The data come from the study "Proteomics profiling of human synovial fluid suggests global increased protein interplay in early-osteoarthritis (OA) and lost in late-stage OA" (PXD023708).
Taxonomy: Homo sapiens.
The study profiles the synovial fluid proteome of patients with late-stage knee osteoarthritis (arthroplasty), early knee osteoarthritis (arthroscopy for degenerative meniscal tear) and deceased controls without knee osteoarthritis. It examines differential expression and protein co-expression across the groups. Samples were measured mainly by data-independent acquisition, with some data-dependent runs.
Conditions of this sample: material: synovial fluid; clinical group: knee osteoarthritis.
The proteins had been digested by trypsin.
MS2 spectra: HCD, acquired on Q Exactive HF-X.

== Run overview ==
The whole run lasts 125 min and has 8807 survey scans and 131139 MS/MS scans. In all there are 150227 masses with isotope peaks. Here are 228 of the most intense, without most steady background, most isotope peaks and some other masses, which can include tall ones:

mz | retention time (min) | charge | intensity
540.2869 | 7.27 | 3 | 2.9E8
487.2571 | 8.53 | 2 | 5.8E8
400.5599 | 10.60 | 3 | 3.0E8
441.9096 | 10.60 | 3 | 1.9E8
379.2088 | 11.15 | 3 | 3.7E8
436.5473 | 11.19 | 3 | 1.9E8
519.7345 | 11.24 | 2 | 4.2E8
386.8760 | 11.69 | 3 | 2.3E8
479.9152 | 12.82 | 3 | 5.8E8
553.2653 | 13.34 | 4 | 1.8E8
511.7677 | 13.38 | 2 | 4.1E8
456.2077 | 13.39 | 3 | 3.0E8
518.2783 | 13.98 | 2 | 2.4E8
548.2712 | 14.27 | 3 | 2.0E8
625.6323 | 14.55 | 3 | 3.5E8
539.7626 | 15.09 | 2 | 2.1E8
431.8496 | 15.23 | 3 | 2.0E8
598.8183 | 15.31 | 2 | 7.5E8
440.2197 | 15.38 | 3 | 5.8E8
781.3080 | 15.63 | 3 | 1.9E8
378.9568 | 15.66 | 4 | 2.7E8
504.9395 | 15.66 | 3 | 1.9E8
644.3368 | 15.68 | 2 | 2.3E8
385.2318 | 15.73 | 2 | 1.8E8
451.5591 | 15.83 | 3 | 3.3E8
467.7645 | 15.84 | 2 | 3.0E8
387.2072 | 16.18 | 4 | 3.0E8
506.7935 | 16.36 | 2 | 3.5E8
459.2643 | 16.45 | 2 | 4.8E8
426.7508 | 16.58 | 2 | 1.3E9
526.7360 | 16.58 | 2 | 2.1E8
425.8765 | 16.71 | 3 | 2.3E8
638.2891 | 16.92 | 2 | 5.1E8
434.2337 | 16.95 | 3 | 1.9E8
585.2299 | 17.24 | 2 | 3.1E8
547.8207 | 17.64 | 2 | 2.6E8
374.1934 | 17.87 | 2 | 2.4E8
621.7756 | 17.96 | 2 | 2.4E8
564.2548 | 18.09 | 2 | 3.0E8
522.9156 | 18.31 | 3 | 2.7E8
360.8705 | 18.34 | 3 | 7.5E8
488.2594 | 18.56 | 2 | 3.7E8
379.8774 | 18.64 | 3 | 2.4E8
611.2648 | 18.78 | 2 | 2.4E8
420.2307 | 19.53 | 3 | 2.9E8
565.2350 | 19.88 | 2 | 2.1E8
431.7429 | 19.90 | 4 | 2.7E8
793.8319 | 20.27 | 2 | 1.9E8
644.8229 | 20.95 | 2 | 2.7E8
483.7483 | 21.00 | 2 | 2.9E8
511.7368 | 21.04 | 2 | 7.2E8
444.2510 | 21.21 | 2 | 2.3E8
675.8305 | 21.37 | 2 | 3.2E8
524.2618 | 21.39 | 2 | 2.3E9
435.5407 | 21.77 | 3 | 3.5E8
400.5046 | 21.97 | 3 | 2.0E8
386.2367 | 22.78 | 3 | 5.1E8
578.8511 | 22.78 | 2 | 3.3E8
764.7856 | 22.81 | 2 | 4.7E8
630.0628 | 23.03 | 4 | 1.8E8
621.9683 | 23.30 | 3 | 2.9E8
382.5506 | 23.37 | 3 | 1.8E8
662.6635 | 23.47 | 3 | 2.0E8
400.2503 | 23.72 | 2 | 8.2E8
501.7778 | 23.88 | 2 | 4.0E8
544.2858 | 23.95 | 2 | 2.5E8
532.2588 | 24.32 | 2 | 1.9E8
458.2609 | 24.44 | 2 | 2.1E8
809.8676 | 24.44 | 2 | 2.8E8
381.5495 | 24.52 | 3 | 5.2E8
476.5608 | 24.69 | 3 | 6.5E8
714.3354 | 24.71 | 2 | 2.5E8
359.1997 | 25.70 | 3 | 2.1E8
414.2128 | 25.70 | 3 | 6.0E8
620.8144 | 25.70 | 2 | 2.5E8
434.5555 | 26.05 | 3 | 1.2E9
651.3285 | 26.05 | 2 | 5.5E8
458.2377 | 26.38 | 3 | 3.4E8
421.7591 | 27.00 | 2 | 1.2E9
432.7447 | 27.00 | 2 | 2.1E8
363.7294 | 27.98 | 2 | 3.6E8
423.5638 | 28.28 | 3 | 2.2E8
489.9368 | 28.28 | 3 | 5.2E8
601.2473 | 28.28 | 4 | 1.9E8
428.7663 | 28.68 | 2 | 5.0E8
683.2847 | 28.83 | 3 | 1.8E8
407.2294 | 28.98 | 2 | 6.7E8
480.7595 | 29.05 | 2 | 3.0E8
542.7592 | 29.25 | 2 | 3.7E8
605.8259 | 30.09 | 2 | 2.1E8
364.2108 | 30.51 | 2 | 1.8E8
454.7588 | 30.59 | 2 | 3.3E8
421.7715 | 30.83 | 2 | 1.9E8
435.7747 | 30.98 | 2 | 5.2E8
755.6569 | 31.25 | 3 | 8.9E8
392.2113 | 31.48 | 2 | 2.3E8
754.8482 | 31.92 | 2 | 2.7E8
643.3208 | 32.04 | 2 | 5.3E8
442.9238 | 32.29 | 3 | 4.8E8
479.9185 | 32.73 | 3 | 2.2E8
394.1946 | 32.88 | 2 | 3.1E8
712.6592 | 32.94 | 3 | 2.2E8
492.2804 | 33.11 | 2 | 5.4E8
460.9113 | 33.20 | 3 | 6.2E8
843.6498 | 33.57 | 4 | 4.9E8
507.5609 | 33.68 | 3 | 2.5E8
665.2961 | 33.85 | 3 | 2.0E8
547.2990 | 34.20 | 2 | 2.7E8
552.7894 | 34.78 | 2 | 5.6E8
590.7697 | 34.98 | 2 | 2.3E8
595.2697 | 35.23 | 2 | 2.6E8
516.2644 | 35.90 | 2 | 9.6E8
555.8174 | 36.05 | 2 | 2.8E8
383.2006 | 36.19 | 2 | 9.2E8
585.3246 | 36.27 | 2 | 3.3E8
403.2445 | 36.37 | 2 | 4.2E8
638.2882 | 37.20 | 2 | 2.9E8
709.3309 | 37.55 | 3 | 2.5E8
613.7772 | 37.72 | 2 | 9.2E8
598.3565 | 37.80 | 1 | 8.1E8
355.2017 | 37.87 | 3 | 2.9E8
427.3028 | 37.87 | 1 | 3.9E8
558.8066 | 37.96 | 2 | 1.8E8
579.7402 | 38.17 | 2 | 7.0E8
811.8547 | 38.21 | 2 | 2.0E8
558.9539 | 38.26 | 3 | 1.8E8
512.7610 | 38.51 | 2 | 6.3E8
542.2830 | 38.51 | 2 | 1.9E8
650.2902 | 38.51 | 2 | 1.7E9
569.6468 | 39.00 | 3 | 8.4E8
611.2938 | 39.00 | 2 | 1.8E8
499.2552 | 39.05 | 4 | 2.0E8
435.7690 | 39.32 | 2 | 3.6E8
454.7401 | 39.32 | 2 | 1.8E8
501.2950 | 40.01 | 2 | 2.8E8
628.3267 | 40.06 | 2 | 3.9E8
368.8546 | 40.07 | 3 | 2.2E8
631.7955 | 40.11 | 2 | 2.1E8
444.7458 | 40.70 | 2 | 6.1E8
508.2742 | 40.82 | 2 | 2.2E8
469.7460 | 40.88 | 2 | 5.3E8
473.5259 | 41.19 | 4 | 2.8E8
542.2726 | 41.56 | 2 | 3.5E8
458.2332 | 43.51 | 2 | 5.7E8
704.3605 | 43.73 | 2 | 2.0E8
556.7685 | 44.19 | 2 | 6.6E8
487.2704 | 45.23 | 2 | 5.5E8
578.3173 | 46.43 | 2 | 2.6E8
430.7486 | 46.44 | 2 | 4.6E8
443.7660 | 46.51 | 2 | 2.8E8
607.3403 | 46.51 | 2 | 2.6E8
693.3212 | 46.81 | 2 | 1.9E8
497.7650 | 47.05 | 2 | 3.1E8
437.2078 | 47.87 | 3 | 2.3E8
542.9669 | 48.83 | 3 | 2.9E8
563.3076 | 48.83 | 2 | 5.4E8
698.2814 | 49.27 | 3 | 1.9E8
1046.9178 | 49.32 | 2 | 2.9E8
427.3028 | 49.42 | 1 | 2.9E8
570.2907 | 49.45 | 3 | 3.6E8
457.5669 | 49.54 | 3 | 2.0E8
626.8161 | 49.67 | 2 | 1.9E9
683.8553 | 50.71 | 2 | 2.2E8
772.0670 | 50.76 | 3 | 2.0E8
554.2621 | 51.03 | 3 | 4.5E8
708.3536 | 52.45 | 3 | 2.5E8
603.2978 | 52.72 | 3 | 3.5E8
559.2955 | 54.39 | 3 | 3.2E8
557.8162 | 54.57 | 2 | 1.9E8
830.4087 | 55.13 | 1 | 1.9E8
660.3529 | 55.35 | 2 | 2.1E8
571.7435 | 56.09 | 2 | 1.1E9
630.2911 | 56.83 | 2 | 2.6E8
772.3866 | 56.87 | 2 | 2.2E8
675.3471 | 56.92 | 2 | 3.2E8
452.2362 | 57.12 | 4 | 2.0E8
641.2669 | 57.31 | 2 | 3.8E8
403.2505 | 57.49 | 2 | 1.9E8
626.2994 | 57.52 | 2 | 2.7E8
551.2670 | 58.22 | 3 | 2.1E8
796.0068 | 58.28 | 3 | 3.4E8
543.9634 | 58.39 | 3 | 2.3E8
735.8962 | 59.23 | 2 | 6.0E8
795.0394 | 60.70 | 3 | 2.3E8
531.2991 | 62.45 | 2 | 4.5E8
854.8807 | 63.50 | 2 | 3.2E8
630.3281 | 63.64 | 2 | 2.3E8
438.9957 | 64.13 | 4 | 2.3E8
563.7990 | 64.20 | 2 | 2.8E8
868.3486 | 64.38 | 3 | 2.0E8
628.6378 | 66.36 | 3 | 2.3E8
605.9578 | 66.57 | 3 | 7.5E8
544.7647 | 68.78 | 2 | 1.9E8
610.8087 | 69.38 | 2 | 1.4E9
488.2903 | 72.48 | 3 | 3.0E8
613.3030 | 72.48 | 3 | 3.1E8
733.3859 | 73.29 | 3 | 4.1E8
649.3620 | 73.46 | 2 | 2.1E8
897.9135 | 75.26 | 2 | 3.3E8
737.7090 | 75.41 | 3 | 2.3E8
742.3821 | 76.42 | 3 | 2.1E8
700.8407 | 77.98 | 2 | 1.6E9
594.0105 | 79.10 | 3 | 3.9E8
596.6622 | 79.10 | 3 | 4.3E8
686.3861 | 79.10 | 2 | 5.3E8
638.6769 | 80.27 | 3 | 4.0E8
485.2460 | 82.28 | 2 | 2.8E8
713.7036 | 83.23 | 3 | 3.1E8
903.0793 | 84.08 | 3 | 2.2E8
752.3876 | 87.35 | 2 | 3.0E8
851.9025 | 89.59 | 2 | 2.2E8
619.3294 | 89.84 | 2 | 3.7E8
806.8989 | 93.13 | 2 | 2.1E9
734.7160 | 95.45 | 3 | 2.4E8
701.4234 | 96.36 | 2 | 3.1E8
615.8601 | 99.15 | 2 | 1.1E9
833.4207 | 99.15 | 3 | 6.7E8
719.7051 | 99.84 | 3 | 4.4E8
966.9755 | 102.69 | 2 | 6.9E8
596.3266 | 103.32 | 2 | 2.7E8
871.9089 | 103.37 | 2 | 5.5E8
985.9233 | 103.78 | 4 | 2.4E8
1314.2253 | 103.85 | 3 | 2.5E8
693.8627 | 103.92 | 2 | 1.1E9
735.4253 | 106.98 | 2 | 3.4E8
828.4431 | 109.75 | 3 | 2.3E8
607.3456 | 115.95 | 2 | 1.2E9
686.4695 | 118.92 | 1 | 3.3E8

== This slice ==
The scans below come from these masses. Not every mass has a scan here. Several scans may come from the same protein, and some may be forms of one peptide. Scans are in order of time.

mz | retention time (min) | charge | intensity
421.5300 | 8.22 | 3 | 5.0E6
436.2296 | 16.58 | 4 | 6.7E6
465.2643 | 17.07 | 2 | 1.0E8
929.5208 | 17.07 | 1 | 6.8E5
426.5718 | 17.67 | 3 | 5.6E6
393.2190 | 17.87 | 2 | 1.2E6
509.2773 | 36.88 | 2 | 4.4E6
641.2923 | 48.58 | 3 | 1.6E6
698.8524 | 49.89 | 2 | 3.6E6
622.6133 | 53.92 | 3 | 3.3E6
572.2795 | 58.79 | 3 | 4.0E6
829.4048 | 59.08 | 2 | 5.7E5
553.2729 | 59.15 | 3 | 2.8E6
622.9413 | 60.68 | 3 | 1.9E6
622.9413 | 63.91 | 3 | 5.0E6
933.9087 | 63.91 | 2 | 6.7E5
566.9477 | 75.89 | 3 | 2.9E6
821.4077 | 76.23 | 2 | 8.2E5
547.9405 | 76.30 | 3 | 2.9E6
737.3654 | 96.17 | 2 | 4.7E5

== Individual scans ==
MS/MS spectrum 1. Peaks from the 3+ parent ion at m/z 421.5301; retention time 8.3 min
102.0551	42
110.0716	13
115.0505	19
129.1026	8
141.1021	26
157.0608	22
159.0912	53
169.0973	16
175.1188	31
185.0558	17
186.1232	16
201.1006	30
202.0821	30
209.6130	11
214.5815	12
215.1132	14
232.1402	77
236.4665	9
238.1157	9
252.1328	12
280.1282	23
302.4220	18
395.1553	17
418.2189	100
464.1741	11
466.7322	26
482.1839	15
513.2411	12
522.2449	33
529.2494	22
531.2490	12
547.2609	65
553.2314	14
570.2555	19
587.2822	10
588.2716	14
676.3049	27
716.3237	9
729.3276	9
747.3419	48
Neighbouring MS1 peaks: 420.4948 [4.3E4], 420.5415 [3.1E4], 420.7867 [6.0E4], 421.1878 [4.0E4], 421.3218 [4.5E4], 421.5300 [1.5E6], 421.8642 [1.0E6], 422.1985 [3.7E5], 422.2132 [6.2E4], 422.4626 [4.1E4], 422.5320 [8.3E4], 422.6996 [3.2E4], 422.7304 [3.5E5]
Interpreted peaks: 175.12 [y1 +R]; 232.14 [y2 +G]; 418.22 [y3 +W]; 209.61 [y3^2]; 547.26 [y4 +E]; 676.30 [y5 +E]; 747.34 [y6 +A]; 466.73 [y7^2 +K(+57.02)]; 531.25 [y8^2 +E]; 588.27 [y9^2 +N]; 202.08 [b2 +SN]; 587.28 [b5 +EK(+57.02)A]; 716.32 [b6 +E]; 215.11 [y2-17]; 201.10 [y3-17^2]; 529.25 [y4-18]; 729.33 [y6-18]; 522.24 [y8-18^2]; 185.06 [b2-17]; 570.26 [b5-17]; 102.06 [E immonium]; 159.09 [W immonium]
Interpretation: SNEK(+57.02)AEEWGR
Assignment confidence: likely, 75%
Alternative assignments: none

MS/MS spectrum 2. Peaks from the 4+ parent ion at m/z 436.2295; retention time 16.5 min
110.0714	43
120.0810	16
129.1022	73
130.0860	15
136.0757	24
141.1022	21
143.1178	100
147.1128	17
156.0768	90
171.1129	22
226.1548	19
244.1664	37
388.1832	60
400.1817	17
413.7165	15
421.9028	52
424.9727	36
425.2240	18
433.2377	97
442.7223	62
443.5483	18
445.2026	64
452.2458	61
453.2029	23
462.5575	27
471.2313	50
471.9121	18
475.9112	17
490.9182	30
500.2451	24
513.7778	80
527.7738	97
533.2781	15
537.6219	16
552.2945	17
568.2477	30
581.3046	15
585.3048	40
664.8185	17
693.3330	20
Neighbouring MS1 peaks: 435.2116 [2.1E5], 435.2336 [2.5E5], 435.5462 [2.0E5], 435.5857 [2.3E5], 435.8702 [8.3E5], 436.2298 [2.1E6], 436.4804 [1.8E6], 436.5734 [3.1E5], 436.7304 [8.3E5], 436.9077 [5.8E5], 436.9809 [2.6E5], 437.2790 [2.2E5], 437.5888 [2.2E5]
Interpreted peaks: 147.11 [y1 +K]; 244.17 [y2 +P]; 433.24 [y11^3]; 533.28 [y13^3 +K(+57.02)D]; 552.29 [y14^3 +G]; 445.20 [b4]; 664.82 [b11^2]; 443.55 [b11^3]; 693.33 [b12^2 +G]; 462.56 [b12^3]; 500.25 [b13^3 +L]; 129.10 [y1-18]; 130.09 [y1-17]; 226.15 [y2-18]; 581.30 [p^3]; 120.08 [F immonium]
Interpretation: SGK(+57.02)DPDRFRPDGLPK
Assignment confidence: toss-up, 55%
Alternative assignments: (+57.02)-SGKDPDRFRPDGLPK [long shot, 5%]
Localization is not certain.

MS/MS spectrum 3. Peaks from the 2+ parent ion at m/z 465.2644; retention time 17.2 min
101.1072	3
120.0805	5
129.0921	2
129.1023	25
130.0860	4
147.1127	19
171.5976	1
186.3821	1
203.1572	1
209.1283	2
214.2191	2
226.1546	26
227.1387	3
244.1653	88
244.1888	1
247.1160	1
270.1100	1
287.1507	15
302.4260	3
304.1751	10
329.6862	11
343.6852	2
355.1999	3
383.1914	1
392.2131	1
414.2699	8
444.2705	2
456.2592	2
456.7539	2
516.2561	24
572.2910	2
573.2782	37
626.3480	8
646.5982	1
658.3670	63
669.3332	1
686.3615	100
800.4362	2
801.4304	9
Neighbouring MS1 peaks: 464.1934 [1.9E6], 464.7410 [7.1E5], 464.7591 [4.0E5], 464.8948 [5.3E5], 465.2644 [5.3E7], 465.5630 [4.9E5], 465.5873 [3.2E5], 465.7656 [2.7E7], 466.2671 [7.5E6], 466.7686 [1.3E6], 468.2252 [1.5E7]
Interpreted peaks: 147.11 [y1 +K]; 244.17 [y2 +P]; 414.27 [y4 +GL]; 626.35 [y6 +PD]; 304.18 [b2 +FR]; 516.26 [b4 +PD]; 573.28 [b5 +G]; 686.36 [b6 +L]; 343.69 [b6^2]; 392.21 [b7^2 +P]; 129.10 [y1-18]; 130.09 [y1-17]; 226.15 [y2-18]; 227.14 [y2-17]; 287.15 [b2-17]; 669.33 [b6-17]; 658.37 [a6]; 456.26 [p-18^2]; 456.75 [p-17^2]; 270.11 [internal-PDG]; 383.19 [internal-PDGL]; 101.11 [K immonium]; 120.08 [F immonium]
Interpretation: FRPDGLPK
Assignment confidence: near certain, 99%
Alternative assignments: none

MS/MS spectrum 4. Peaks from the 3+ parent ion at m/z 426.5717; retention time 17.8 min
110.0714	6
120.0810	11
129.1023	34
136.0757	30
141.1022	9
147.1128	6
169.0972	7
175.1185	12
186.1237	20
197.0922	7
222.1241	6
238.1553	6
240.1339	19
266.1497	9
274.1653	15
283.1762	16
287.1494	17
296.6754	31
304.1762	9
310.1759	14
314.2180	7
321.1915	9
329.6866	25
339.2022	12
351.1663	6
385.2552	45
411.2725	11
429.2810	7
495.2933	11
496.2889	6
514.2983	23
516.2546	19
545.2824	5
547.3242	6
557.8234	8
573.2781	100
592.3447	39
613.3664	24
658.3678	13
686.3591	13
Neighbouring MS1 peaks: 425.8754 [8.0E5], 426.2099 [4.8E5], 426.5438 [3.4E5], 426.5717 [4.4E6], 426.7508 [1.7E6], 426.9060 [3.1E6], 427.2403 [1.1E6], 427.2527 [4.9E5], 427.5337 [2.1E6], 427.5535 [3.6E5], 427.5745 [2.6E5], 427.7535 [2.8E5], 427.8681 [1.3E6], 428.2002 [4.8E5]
Compared with scan 3, this peptide measures about 348.18 Da heavier. Shared peaks include scan 3's b2, b4, b5 and b6. Shifted by that mass: scan 3's y1 to 495.29 (y3 here), y2 to 592.34 (y4 here).
Interpreted peaks: 310.18 [y2 +KY]; 495.29 [y3 +K(+57.02)]; 592.34 [y4 +P]; 296.68 [y4^2]; 304.18 [b2 +FR]; 516.25 [b4 +PD]; 573.28 [b5 +G]; 686.36 [b6 +L]; 287.15 [b2-17]; 545.28 [a5]; 658.37 [a6]; 283.18 [internal-PK(+57.02)]; 314.22 [internal-K(+57.02)K]; 411.27 [internal-PK(+57.02)K]; 120.08 [F immonium]; 136.08 [Y immonium]
Interpretation: FRPDGLPK(+57.02)KY
Assignment confidence: likely, 70%
Alternative assignments: none

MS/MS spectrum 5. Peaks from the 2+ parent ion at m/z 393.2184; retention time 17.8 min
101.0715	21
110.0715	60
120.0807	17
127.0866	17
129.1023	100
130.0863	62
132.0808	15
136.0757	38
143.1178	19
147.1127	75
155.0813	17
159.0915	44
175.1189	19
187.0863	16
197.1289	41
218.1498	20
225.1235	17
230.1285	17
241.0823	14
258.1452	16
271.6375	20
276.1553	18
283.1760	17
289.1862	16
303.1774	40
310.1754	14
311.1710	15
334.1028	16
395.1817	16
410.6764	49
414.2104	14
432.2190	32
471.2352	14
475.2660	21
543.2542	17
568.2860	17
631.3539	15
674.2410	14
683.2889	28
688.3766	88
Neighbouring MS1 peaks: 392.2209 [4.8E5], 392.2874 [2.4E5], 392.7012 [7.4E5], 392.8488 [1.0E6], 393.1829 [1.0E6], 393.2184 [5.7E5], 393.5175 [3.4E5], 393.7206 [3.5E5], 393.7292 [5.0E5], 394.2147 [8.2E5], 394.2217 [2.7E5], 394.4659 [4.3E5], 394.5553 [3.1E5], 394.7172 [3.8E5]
Interpreted peaks: 147.11 [y1 +K]; 218.15 [y2 +A]; 289.19 [y3 +A]; 475.27 [y4 +W]; 631.35 [y6 +GV]; 688.38 [y7 +G]; 155.08 [b2 +PG]; 311.17 [b4 +GV]; 568.29 [b6 +WA]; 129.10 [y1-18]; 130.09 [y1-17]; 127.09 [a2]; 283.18 [a4]; 414.21 [internal-GVWA]; 159.09 [W immonium]
Interpretation: PGGVWAAK
Assignment confidence: near certain, 99%
Alternative assignments: none

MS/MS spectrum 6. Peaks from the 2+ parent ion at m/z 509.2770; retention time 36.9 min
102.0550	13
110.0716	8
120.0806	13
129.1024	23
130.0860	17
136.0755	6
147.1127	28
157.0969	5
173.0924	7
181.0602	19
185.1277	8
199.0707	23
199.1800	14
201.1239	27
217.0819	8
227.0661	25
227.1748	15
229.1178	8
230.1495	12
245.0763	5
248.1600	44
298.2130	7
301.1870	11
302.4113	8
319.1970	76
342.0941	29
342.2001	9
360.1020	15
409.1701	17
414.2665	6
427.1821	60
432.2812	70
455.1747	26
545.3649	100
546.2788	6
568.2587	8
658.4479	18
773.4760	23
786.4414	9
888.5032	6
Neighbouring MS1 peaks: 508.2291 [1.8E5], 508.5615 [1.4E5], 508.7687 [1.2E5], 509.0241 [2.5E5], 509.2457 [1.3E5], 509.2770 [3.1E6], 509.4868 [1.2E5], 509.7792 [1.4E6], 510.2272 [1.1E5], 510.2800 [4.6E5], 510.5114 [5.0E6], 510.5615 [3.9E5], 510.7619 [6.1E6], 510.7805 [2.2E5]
Interpreted peaks: 147.11 [y1 +K]; 248.16 [y2 +T]; 319.20 [y3 +A]; 432.28 [y4 +I]; 545.36 [y5 +I]; 658.45 [y6 +I]; 773.48 [y7 +D]; 888.50 [y8 +D]; 245.08 [b2 +ED]; 360.10 [b3 +D]; 129.10 [y1-18]; 130.09 [y1-17]; 230.15 [y2-18]; 301.19 [y3-18]; 414.27 [y4-18]; 227.07 [b2-18]; 342.09 [b3-18]; 455.17 [b4-18]; 568.26 [b5-18]; 102.06 [a1]; 217.08 [a2]; 173.09 [internal-AT]; 185.13 [internal-IA]; 199.18 [internal-II-28]; 201.12 [internal-DI-28]; 227.17 [internal-II]; 229.12 [internal-DI]; 298.21 [internal-IIA]; 342.20 [internal-DII]
Interpretation: EDDIIIATK
Assignment confidence: near certain, 99%
Alternative assignments: none

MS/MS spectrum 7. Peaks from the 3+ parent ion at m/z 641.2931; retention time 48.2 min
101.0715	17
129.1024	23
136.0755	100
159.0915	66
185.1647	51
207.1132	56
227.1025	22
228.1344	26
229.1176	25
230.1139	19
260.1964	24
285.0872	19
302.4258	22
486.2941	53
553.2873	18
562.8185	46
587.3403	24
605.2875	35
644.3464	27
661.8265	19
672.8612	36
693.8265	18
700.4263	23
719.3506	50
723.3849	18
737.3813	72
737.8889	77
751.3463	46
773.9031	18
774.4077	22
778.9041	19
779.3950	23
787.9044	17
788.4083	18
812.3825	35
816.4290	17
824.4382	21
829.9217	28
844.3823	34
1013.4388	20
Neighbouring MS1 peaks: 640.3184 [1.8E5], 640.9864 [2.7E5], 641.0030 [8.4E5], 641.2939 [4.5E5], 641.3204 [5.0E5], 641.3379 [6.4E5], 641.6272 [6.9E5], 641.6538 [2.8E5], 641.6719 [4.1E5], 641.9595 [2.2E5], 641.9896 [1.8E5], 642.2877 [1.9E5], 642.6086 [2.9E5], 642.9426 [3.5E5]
Interpreted peaks: 812.38 [y6]; 1013.44 [y8 +SN]; 693.83 [y11^2 +IM(+15.99)I]; 751.35 [y12^2 +D]; 844.38 [y13^2 +W]; 661.83 [y11-64^2]; 207.11 [a2]; 101.07 [Q immonium]; 136.08 [Y immonium]; 159.09 [W immonium]
Interpretation: AYWDIM(+15.99)ISNH(+57.02)QNSNR
Assignment confidence: long shot, 35%
Alternative assignments: none

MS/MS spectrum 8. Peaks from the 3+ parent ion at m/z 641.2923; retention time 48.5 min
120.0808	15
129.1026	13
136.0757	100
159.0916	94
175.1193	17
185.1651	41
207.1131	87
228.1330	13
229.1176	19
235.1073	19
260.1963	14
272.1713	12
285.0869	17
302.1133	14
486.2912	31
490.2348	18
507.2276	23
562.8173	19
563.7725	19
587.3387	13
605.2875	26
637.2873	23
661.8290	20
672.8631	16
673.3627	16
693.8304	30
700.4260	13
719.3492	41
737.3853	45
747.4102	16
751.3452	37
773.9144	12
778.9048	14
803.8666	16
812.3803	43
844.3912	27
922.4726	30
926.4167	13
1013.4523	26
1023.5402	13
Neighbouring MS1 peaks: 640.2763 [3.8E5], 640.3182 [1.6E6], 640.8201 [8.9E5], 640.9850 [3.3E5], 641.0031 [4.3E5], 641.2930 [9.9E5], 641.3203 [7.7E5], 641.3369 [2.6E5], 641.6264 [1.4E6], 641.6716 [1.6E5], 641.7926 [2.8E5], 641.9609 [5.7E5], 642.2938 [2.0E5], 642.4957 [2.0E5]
Interpreted peaks: 175.12 [y1 +R]; 490.23 [y4 +NSN]; 812.38 [y6 +H(+57.02)Q]; 926.42 [y7 +N]; 1013.45 [y8 +S]; 507.23 [y8^2]; 563.77 [y9^2 +I]; 637.29 [y10^2 +M(+15.99)]; 693.83 [y11^2 +I]; 751.35 [y12^2 +D]; 844.39 [y13^2 +W]; 235.11 [b2 +AY]; 605.29 [y10-64^2]; 661.83 [y11-64^2]; 719.35 [y12-64^2]; 207.11 [a2]; 229.12 [internal-DI]; 302.11 [internal-WD]; 136.08 [Y immonium]; 159.09 [W immonium]
Interpretation: AYWDIM(+15.99)ISNH(+57.02)QNSNR
Assignment confidence: likely, 75%
Alternative assignments: none

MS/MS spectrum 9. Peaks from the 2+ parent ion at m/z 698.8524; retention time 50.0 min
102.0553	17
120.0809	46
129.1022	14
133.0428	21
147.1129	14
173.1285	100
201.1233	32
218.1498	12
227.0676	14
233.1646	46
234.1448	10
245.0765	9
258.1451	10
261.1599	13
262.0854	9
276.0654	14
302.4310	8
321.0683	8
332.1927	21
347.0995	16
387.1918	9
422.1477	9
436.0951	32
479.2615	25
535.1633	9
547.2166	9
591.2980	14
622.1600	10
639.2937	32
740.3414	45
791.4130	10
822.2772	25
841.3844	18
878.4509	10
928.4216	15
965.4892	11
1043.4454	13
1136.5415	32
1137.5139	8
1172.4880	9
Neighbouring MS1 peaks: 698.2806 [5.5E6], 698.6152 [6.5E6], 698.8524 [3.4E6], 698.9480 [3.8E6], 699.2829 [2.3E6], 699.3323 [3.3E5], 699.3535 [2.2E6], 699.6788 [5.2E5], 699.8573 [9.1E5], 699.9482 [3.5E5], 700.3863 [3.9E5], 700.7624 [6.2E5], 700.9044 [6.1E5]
Interpreted peaks: 147.11 [y1 +K]; 234.14 [y2 +S]; 591.30 [y5 +LED]; 791.41 [y7 +TV]; 878.45 [y8 +S]; 1136.54 [y11 +GNS]; 261.16 [b2 +LF]; 129.10 [y1-18]; 233.16 [a2]; 102.06 [E immonium]; 120.08 [F immonium]
Interpretation: LFGNSSTVLEDSK
Assignment confidence: near certain, 99%
Alternative assignments: none

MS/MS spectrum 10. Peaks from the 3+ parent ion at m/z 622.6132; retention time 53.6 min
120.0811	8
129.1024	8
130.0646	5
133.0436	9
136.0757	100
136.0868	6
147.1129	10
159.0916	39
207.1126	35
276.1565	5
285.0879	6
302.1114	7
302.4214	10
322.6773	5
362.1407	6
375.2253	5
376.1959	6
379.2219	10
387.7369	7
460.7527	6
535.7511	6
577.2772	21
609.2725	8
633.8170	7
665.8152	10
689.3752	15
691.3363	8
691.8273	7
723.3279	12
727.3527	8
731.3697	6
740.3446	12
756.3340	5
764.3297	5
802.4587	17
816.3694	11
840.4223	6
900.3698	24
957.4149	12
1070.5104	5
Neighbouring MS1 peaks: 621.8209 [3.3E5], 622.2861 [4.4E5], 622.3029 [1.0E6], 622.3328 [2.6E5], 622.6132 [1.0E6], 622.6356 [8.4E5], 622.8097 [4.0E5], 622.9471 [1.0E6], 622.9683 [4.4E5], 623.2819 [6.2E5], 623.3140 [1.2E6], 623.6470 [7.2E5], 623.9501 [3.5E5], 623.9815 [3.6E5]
Interpreted peaks: 376.20 [y3 +SNR]; 756.33 [y6 +HQN(+0.98)]; 957.41 [y8 +SN]; 1070.51 [y9 +I]; 535.75 [y9^2]; 609.27 [y10^2 +M(+15.99)]; 665.82 [y11^2 +I]; 723.33 [y12^2 +D]; 816.37 [y13^2 +W]; 577.28 [y10-64^2]; 633.82 [y11-64^2]; 207.11 [a2]; 136.08 [Y immonium]; 159.09 [W immonium]
Interpretation: AYWDIM(+15.99)ISNHQN(+0.98)SNR
Assignment confidence: likely, 75%
Alternative assignments: AYWDIM(+15.99)ISNHQ(+0.98)NSNR [long shot, 10%]; AYWDIM(+15.99)ISN(+0.98)HQNSNR [long shot, 10%]
Localization is not certain.

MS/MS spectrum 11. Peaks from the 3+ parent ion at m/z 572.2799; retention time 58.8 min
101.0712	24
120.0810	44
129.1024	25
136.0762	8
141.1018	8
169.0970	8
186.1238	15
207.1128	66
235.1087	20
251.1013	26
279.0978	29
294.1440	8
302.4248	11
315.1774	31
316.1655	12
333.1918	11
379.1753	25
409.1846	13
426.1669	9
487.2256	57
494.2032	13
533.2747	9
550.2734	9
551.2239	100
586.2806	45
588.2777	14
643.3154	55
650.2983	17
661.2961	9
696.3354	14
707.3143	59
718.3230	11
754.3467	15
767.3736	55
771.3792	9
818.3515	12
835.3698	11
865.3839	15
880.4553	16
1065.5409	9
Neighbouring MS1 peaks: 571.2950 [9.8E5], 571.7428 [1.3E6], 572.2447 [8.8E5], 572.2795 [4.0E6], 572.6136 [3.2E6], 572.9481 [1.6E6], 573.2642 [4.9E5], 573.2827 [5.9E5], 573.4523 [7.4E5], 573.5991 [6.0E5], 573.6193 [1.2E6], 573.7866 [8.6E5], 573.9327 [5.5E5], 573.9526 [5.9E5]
Interpreted peaks: 379.18 [y3 +M(+15.99)GR]; 494.20 [y4 +D]; 551.22 [y5 +G]; 650.30 [y6 +V]; 707.31 [y7 +G]; 835.37 [y8 +Q]; 235.11 [b2 +SF]; 696.34 [b5 +FK(+57.02)E]; 767.37 [b6 +A]; 880.46 [b7 +L]; 1065.54 [b9 +QG]; 533.27 [b9^2]; 315.18 [y3-64]; 487.23 [y5-64]; 643.32 [y7-64]; 771.38 [y8-64]; 818.35 [y8-17]; 409.18 [y8-18^2]; 550.27 [b4-17]; 207.11 [a2]; 333.19 [internal-FK(+57.02)]; 101.07 [Q immonium]; 120.08 [F immonium]
Interpretation: SFFK(+57.02)EALQGVGDM(+15.99)GR
Assignment confidence: likely, 65%
Alternative assignments: SFFKE(+57.02)ALQGVGDM(+15.99)GR [long shot, 5%]
Localization is not certain.

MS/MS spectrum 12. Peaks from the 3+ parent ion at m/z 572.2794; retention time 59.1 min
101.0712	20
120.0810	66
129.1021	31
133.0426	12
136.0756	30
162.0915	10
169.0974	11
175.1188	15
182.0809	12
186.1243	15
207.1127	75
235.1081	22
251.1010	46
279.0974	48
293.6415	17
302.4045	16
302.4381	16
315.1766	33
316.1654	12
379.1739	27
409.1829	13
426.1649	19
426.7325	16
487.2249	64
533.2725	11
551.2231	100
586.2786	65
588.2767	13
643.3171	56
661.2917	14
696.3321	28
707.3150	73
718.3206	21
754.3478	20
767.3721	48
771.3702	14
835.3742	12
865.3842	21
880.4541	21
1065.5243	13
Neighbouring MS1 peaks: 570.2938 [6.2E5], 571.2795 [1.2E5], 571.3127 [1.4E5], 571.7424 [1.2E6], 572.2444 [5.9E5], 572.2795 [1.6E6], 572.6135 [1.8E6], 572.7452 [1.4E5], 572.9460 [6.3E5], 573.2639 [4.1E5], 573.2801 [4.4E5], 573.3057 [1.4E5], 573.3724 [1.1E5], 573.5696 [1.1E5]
Interpreted peaks: 175.12 [y1 +R]; 379.17 [y3 +M(+15.99)G]; 551.22 [y5 +GD]; 707.32 [y7 +GV]; 835.37 [y8 +Q]; 235.11 [b2 +SF]; 696.33 [b5 +FK(+57.02)E]; 767.37 [b6 +A]; 880.45 [b7 +L]; 1065.52 [b9 +QG]; 533.27 [b9^2]; 315.18 [y3-64]; 487.22 [y5-64]; 643.32 [y7-64]; 771.37 [y8-64]; 409.18 [y8-18^2]; 207.11 [a2]; 101.07 [Q immonium]; 120.08 [F immonium]
Interpretation: SFFK(+57.02)EALQGVGDM(+15.99)GR
Assignment confidence: likely, 65%
Alternative assignments: SFFKE(+57.02)ALQGVGDM(+15.99)GR [long shot, 5%]
Localization is not certain.

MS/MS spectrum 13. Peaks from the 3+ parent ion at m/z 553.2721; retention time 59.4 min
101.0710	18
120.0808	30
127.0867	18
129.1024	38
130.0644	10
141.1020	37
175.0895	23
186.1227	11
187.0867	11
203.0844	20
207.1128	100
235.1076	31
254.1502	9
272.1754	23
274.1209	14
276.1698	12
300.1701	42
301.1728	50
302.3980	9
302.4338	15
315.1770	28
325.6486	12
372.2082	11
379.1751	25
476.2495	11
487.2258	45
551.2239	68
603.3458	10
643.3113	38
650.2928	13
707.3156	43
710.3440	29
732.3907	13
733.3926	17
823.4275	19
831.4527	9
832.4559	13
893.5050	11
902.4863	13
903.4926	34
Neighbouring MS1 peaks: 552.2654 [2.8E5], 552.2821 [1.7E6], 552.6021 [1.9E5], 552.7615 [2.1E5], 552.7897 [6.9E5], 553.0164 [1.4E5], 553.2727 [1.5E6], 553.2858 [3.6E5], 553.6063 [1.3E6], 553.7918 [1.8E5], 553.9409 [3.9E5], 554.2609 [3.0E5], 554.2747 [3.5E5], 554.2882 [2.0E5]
Interpreted peaks: 379.18 [y3 +M(+15.99)GR]; 551.22 [y5 +GD]; 650.29 [y6 +V]; 325.65 [y6^2]; 707.32 [y7 +G]; 235.11 [b2 +SF]; 710.34 [b6]; 823.43 [b7 +L]; 476.25 [b8^2 +Q]; 315.18 [y3-64]; 487.23 [y5-64]; 643.31 [y7-64]; 207.11 [a2]; 101.07 [Q immonium]; 120.08 [F immonium]
Interpretation: SFFKEALQGVGDM(+15.99)GR
Assignment confidence: near certain, 99%
Alternative assignments: none
Probable co-eluting peptide: AMAVEDIISR, 2+, precursor 552.79. Ions: 203.08 [b2]; 274.12 [b3]; 603.35 [y5]; 732.39 [y6]; 831.45 [y7]; 902.49 [y8]

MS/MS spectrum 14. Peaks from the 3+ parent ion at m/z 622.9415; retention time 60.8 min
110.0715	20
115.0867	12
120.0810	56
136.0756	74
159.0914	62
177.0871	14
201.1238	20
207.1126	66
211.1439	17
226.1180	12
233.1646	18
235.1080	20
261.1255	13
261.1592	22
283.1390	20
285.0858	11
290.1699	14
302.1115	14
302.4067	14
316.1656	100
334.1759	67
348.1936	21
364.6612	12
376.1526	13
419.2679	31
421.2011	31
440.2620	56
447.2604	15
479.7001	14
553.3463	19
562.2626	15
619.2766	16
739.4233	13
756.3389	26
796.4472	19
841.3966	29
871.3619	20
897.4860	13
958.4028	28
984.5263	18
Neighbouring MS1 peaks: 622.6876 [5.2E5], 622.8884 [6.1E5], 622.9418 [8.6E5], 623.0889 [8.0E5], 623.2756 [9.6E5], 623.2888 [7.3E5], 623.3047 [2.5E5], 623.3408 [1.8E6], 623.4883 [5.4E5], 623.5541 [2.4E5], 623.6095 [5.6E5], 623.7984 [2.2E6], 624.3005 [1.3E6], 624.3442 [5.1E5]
Interpreted peaks: 619.28 [y5]; 756.34 [y6 +H]; 871.36 [y7 +N(+0.98)]; 958.40 [y8 +S]; 479.70 [y8^2]; 235.11 [b2 +AY]; 207.11 [a2]; 376.15 [internal-DIM(+15.99)]; 110.07 [H immonium]; 136.08 [Y immonium]; 159.09 [W immonium]
Interpretation: AYWDIM(+15.99)ISN(+0.98)HQNSN(+0.98)R
Assignment confidence: long shot, 30%
Alternative assignments: AYWDIM(+15.99)ISN(+0.98)HQN(+0.98)SNR [long shot, 30%]; AYWDIM(+15.99)ISN(+0.98)HQ(+0.98)NSNR [long shot, 10%]; AYW(+15.99)DIMISN(+0.98)HQN(+0.98)SNR [long shot, 5%]
Localization is not certain.

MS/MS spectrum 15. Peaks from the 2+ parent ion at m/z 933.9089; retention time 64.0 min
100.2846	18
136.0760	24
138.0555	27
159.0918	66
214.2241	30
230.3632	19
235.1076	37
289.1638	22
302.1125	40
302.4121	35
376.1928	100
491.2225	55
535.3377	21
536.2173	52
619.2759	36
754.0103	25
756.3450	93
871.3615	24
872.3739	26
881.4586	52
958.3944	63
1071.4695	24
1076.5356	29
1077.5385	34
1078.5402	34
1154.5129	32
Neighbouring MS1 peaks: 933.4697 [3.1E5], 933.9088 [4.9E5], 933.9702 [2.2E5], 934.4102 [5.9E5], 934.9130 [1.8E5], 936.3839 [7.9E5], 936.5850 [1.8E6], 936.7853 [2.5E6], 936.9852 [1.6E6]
Interpreted peaks: 289.16 [y2 +NR]; 376.19 [y3 +S]; 491.22 [y4 +N(+0.98)]; 619.28 [y5 +Q]; 756.35 [y6 +H]; 871.36 [y7 +N(+0.98)]; 958.39 [y8 +S]; 1071.47 [y9 +I]; 235.11 [b2 +AY]; 536.22 [b4 +WD]; 1154.51 [y10-64]; 302.11 [internal-WD]; 136.08 [Y immonium]; 159.09 [W immonium]
Interpretation: AYWDIM(+15.99)ISN(+0.98)HQN(+0.98)SNR
Assignment confidence: near certain, 98%
Alternative assignments: none

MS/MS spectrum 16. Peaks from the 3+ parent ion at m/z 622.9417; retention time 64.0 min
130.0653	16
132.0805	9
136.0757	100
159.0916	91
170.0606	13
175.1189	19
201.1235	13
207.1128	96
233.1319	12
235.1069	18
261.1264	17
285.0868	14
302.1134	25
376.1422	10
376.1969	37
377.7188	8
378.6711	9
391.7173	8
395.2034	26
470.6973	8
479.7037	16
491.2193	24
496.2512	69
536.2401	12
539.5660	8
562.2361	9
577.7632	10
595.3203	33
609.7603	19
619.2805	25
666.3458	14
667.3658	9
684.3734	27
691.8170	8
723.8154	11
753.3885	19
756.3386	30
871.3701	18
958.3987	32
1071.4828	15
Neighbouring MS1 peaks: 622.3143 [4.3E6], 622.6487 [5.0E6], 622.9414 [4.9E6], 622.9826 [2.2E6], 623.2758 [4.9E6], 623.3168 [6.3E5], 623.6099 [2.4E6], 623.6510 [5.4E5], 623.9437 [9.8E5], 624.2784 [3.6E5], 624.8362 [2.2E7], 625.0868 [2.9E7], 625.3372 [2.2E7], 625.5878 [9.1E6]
The same neutral mass as scan 15, in a different charge state and at about the same time. Shared peaks include scan 15's b2, y3, y4, y5, y6, y7, y8 and y9.
Interpreted peaks: 175.12 [y1 +R]; 376.20 [y3 +SN]; 491.22 [y4 +N(+0.98)]; 619.28 [y5 +Q]; 756.34 [y6 +H]; 378.67 [y6^2]; 871.37 [y7 +N(+0.98)]; 958.40 [y8 +S]; 479.70 [y8^2]; 1071.48 [y9 +I]; 536.24 [y9^2]; 609.76 [y10^2 +M(+15.99)]; 723.82 [y12^2 +DI]; 235.11 [b2 +AY]; 470.70 [y8-18^2]; 577.76 [y10-64^2]; 691.82 [y12-64^2]; 207.11 [a2]; 201.12 [internal-IS]; 233.13 [internal-IM(+15.99)-28]; 261.13 [internal-IM(+15.99)]; 302.11 [internal-WD]; 562.24 [internal-WDIM(+15.99)]; 136.08 [Y immonium]; 159.09 [W immonium]
Interpretation: AYWDIM(+15.99)ISN(+0.98)HQN(+0.98)SNR
Assignment confidence: very likely, 90%
Alternative assignments: AYWDIM(+15.99)ISN(+0.98)HQNSN(+0.98)R [long shot, 10%]
Localization is not certain.

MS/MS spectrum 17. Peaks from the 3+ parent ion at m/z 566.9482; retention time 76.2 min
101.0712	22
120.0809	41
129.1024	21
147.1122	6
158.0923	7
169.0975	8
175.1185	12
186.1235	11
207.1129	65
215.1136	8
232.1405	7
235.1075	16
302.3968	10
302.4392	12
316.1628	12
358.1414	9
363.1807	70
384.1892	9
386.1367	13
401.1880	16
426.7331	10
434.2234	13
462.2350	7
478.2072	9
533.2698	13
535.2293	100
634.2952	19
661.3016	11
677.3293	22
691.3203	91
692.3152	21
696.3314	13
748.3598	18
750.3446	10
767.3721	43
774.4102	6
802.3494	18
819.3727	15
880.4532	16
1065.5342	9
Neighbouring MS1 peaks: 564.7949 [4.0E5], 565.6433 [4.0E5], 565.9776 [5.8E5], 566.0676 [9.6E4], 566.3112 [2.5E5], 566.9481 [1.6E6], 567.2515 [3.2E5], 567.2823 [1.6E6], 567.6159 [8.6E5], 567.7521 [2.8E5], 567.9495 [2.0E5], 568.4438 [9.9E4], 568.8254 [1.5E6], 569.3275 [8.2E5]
Interpreted peaks: 175.12 [y1 +R]; 232.14 [y2 +G]; 363.18 [y3 +M]; 478.21 [y4 +D]; 535.23 [y5 +G]; 634.30 [y6 +V]; 691.32 [y7 +G]; 819.37 [y8 +Q]; 235.11 [b2 +SF]; 696.33 [b5 +FK(+57.02)E]; 767.37 [b6 +A]; 384.19 [b6^2]; 880.45 [b7 +L]; 1065.53 [b9 +QG]; 533.27 [b9^2]; 158.09 [y1-17]; 215.11 [y2-17]; 802.35 [y8-17]; 401.19 [y8-18^2]; 750.34 [b6-17]; 207.11 [a2]; 462.24 [internal-FK(+57.02)E]; 101.07 [Q immonium]; 120.08 [F immonium]
Interpretation: SFFK(+57.02)EALQGVGDMGR
Assignment confidence: likely, 65%
Alternative assignments: SFFKE(+57.02)ALQGVGDMGR [long shot, 5%]
Localization is not certain.

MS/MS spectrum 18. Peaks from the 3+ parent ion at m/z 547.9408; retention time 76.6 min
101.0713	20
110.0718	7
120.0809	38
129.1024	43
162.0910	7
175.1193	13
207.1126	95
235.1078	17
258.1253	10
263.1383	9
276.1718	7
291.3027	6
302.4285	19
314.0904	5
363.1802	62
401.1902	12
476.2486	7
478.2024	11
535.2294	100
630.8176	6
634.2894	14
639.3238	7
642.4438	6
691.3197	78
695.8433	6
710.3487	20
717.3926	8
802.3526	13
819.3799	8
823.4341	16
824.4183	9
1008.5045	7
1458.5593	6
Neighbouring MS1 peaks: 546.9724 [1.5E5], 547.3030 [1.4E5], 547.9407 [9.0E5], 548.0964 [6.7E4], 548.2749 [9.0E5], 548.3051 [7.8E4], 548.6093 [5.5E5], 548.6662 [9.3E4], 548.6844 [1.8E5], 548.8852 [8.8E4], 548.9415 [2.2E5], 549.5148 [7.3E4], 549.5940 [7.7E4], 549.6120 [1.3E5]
Compared with scan 13, the neutral mass is about 15.99 Da lighter. The peaks in common include scan 13's b2, b6, b7 and b8^2. Shifted by that mass: scan 13's y3 to 363.18, y5 to 535.23, y6 to 634.29, y7 to 691.32.
Interpreted peaks: 175.12 [y1 +R]; 363.18 [y3 +MG]; 478.20 [y4 +D]; 535.23 [y5 +G]; 634.29 [y6 +V]; 691.32 [y7 +G]; 819.38 [y8 +Q]; 630.82 [y12^2]; 235.11 [b2 +SF]; 639.32 [b5 +FKE]; 710.35 [b6 +A]; 823.43 [b7 +L]; 476.25 [b8^2 +Q]; 1008.50 [b9 +G]; 802.35 [y8-17]; 401.19 [y8-18^2]; 695.84 [y13-17^2]; 207.11 [a2]; 276.17 [internal-FK]; 101.07 [Q immonium]; 120.08 [F immonium]
Interpretation: SFFKEALQGVGDMGR
Assignment confidence: near certain, 99%
Alternative assignments: none

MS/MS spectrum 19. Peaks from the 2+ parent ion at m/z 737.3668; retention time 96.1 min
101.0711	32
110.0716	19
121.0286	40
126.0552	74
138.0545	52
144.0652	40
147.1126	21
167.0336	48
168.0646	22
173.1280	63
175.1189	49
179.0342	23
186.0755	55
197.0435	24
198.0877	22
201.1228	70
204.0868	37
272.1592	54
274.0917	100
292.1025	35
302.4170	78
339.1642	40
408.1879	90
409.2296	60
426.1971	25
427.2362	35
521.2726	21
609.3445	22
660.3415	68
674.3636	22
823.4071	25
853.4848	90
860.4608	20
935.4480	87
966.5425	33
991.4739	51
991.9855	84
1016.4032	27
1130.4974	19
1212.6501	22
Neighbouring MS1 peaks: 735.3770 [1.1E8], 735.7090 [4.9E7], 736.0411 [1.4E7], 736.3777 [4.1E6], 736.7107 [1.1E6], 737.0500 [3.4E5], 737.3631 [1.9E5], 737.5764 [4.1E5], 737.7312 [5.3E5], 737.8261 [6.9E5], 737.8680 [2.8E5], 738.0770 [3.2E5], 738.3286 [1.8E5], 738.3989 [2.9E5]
Interpreted peaks: 147.11 [y1 +K]; 674.36 [y6]; 935.45 [y8 +TC(+57.02)]; 339.16 [b3 +(-17.03)-QVQ]; 426.20 [b4 +S]; 408.19 [b4-18]; 521.27 [b5-18]; 101.07 [Q immonium]
Interpretation: (-17.03)-QVQSLTC(+57.02)EVDALK
Assignment confidence: likely, 80%
Alternative assignments: none

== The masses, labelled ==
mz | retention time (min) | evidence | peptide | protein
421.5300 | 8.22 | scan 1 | SNEK(+57.02)AEEWGR (uncertain) | SAA4, if the peptide is right
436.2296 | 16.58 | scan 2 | SGK(+57.02)DPDRFRPDGLPK (uncertain) | SAA4, if the peptide is right
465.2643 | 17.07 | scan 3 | FRPDGLPK | SAA4
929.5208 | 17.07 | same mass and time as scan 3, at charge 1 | FRPDGLPK | SAA4
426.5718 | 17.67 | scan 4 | FRPDGLPK(+57.02)KY (uncertain) | SAA4, if the peptide is right
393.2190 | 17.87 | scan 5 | PGGVWAAK | SAA4
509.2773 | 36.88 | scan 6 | EDDIIIATK | BCHE
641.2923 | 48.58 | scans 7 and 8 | AYWDIM(+15.99)ISNH(+57.02)QNSNR (uncertain) | SAA4, if the peptide is right
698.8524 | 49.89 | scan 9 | LFGNSSTVLEDSK | SAA4
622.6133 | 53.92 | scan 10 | AYWDIM(+15.99)ISNHQN(+0.98)SNR (site uncertain) | SAA4
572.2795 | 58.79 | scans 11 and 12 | SFFK(+57.02)EALQGVGDM(+15.99)GR (uncertain) | SAA4, if the peptide is right
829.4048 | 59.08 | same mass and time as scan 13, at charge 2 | SFFKEALQGVGDM(+15.99)GR | SAA4
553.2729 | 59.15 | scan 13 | SFFKEALQGVGDM(+15.99)GR | SAA4
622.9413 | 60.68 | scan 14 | AYWDIM(+15.99)ISN(+0.98)HQNSN(+0.98)R (only a guess) | SAA4, if the peptide is right
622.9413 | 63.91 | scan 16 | AYWDIM(+15.99)ISN(+0.98)HQN(+0.98)SNR (site uncertain) | SAA4
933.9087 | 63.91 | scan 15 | AYWDIM(+15.99)ISN(+0.98)HQN(+0.98)SNR | SAA4
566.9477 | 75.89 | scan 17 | SFFK(+57.02)EALQGVGDMGR (uncertain) | SAA4, if the peptide is right
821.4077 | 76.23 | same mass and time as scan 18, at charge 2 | SFFKEALQGVGDMGR | SAA4
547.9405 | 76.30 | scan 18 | SFFKEALQGVGDMGR | SAA4
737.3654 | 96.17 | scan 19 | (-17.03)-QVQSLTC(+57.02)EVDALK (uncertain) | VIM, if the peptide is right

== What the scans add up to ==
- Scans 3, 5, 9, 10, 13, 15, 16 and 18: 5 peptides of Serum amyloid A-4 protein (SAA4, P35542). These scans cover residues 23-52, 67-74, 91-103 and 121-128 of its 130 residues. Scans 1, 2, 4, 7, 8, 11, 12, 14 and 17 may belong here too.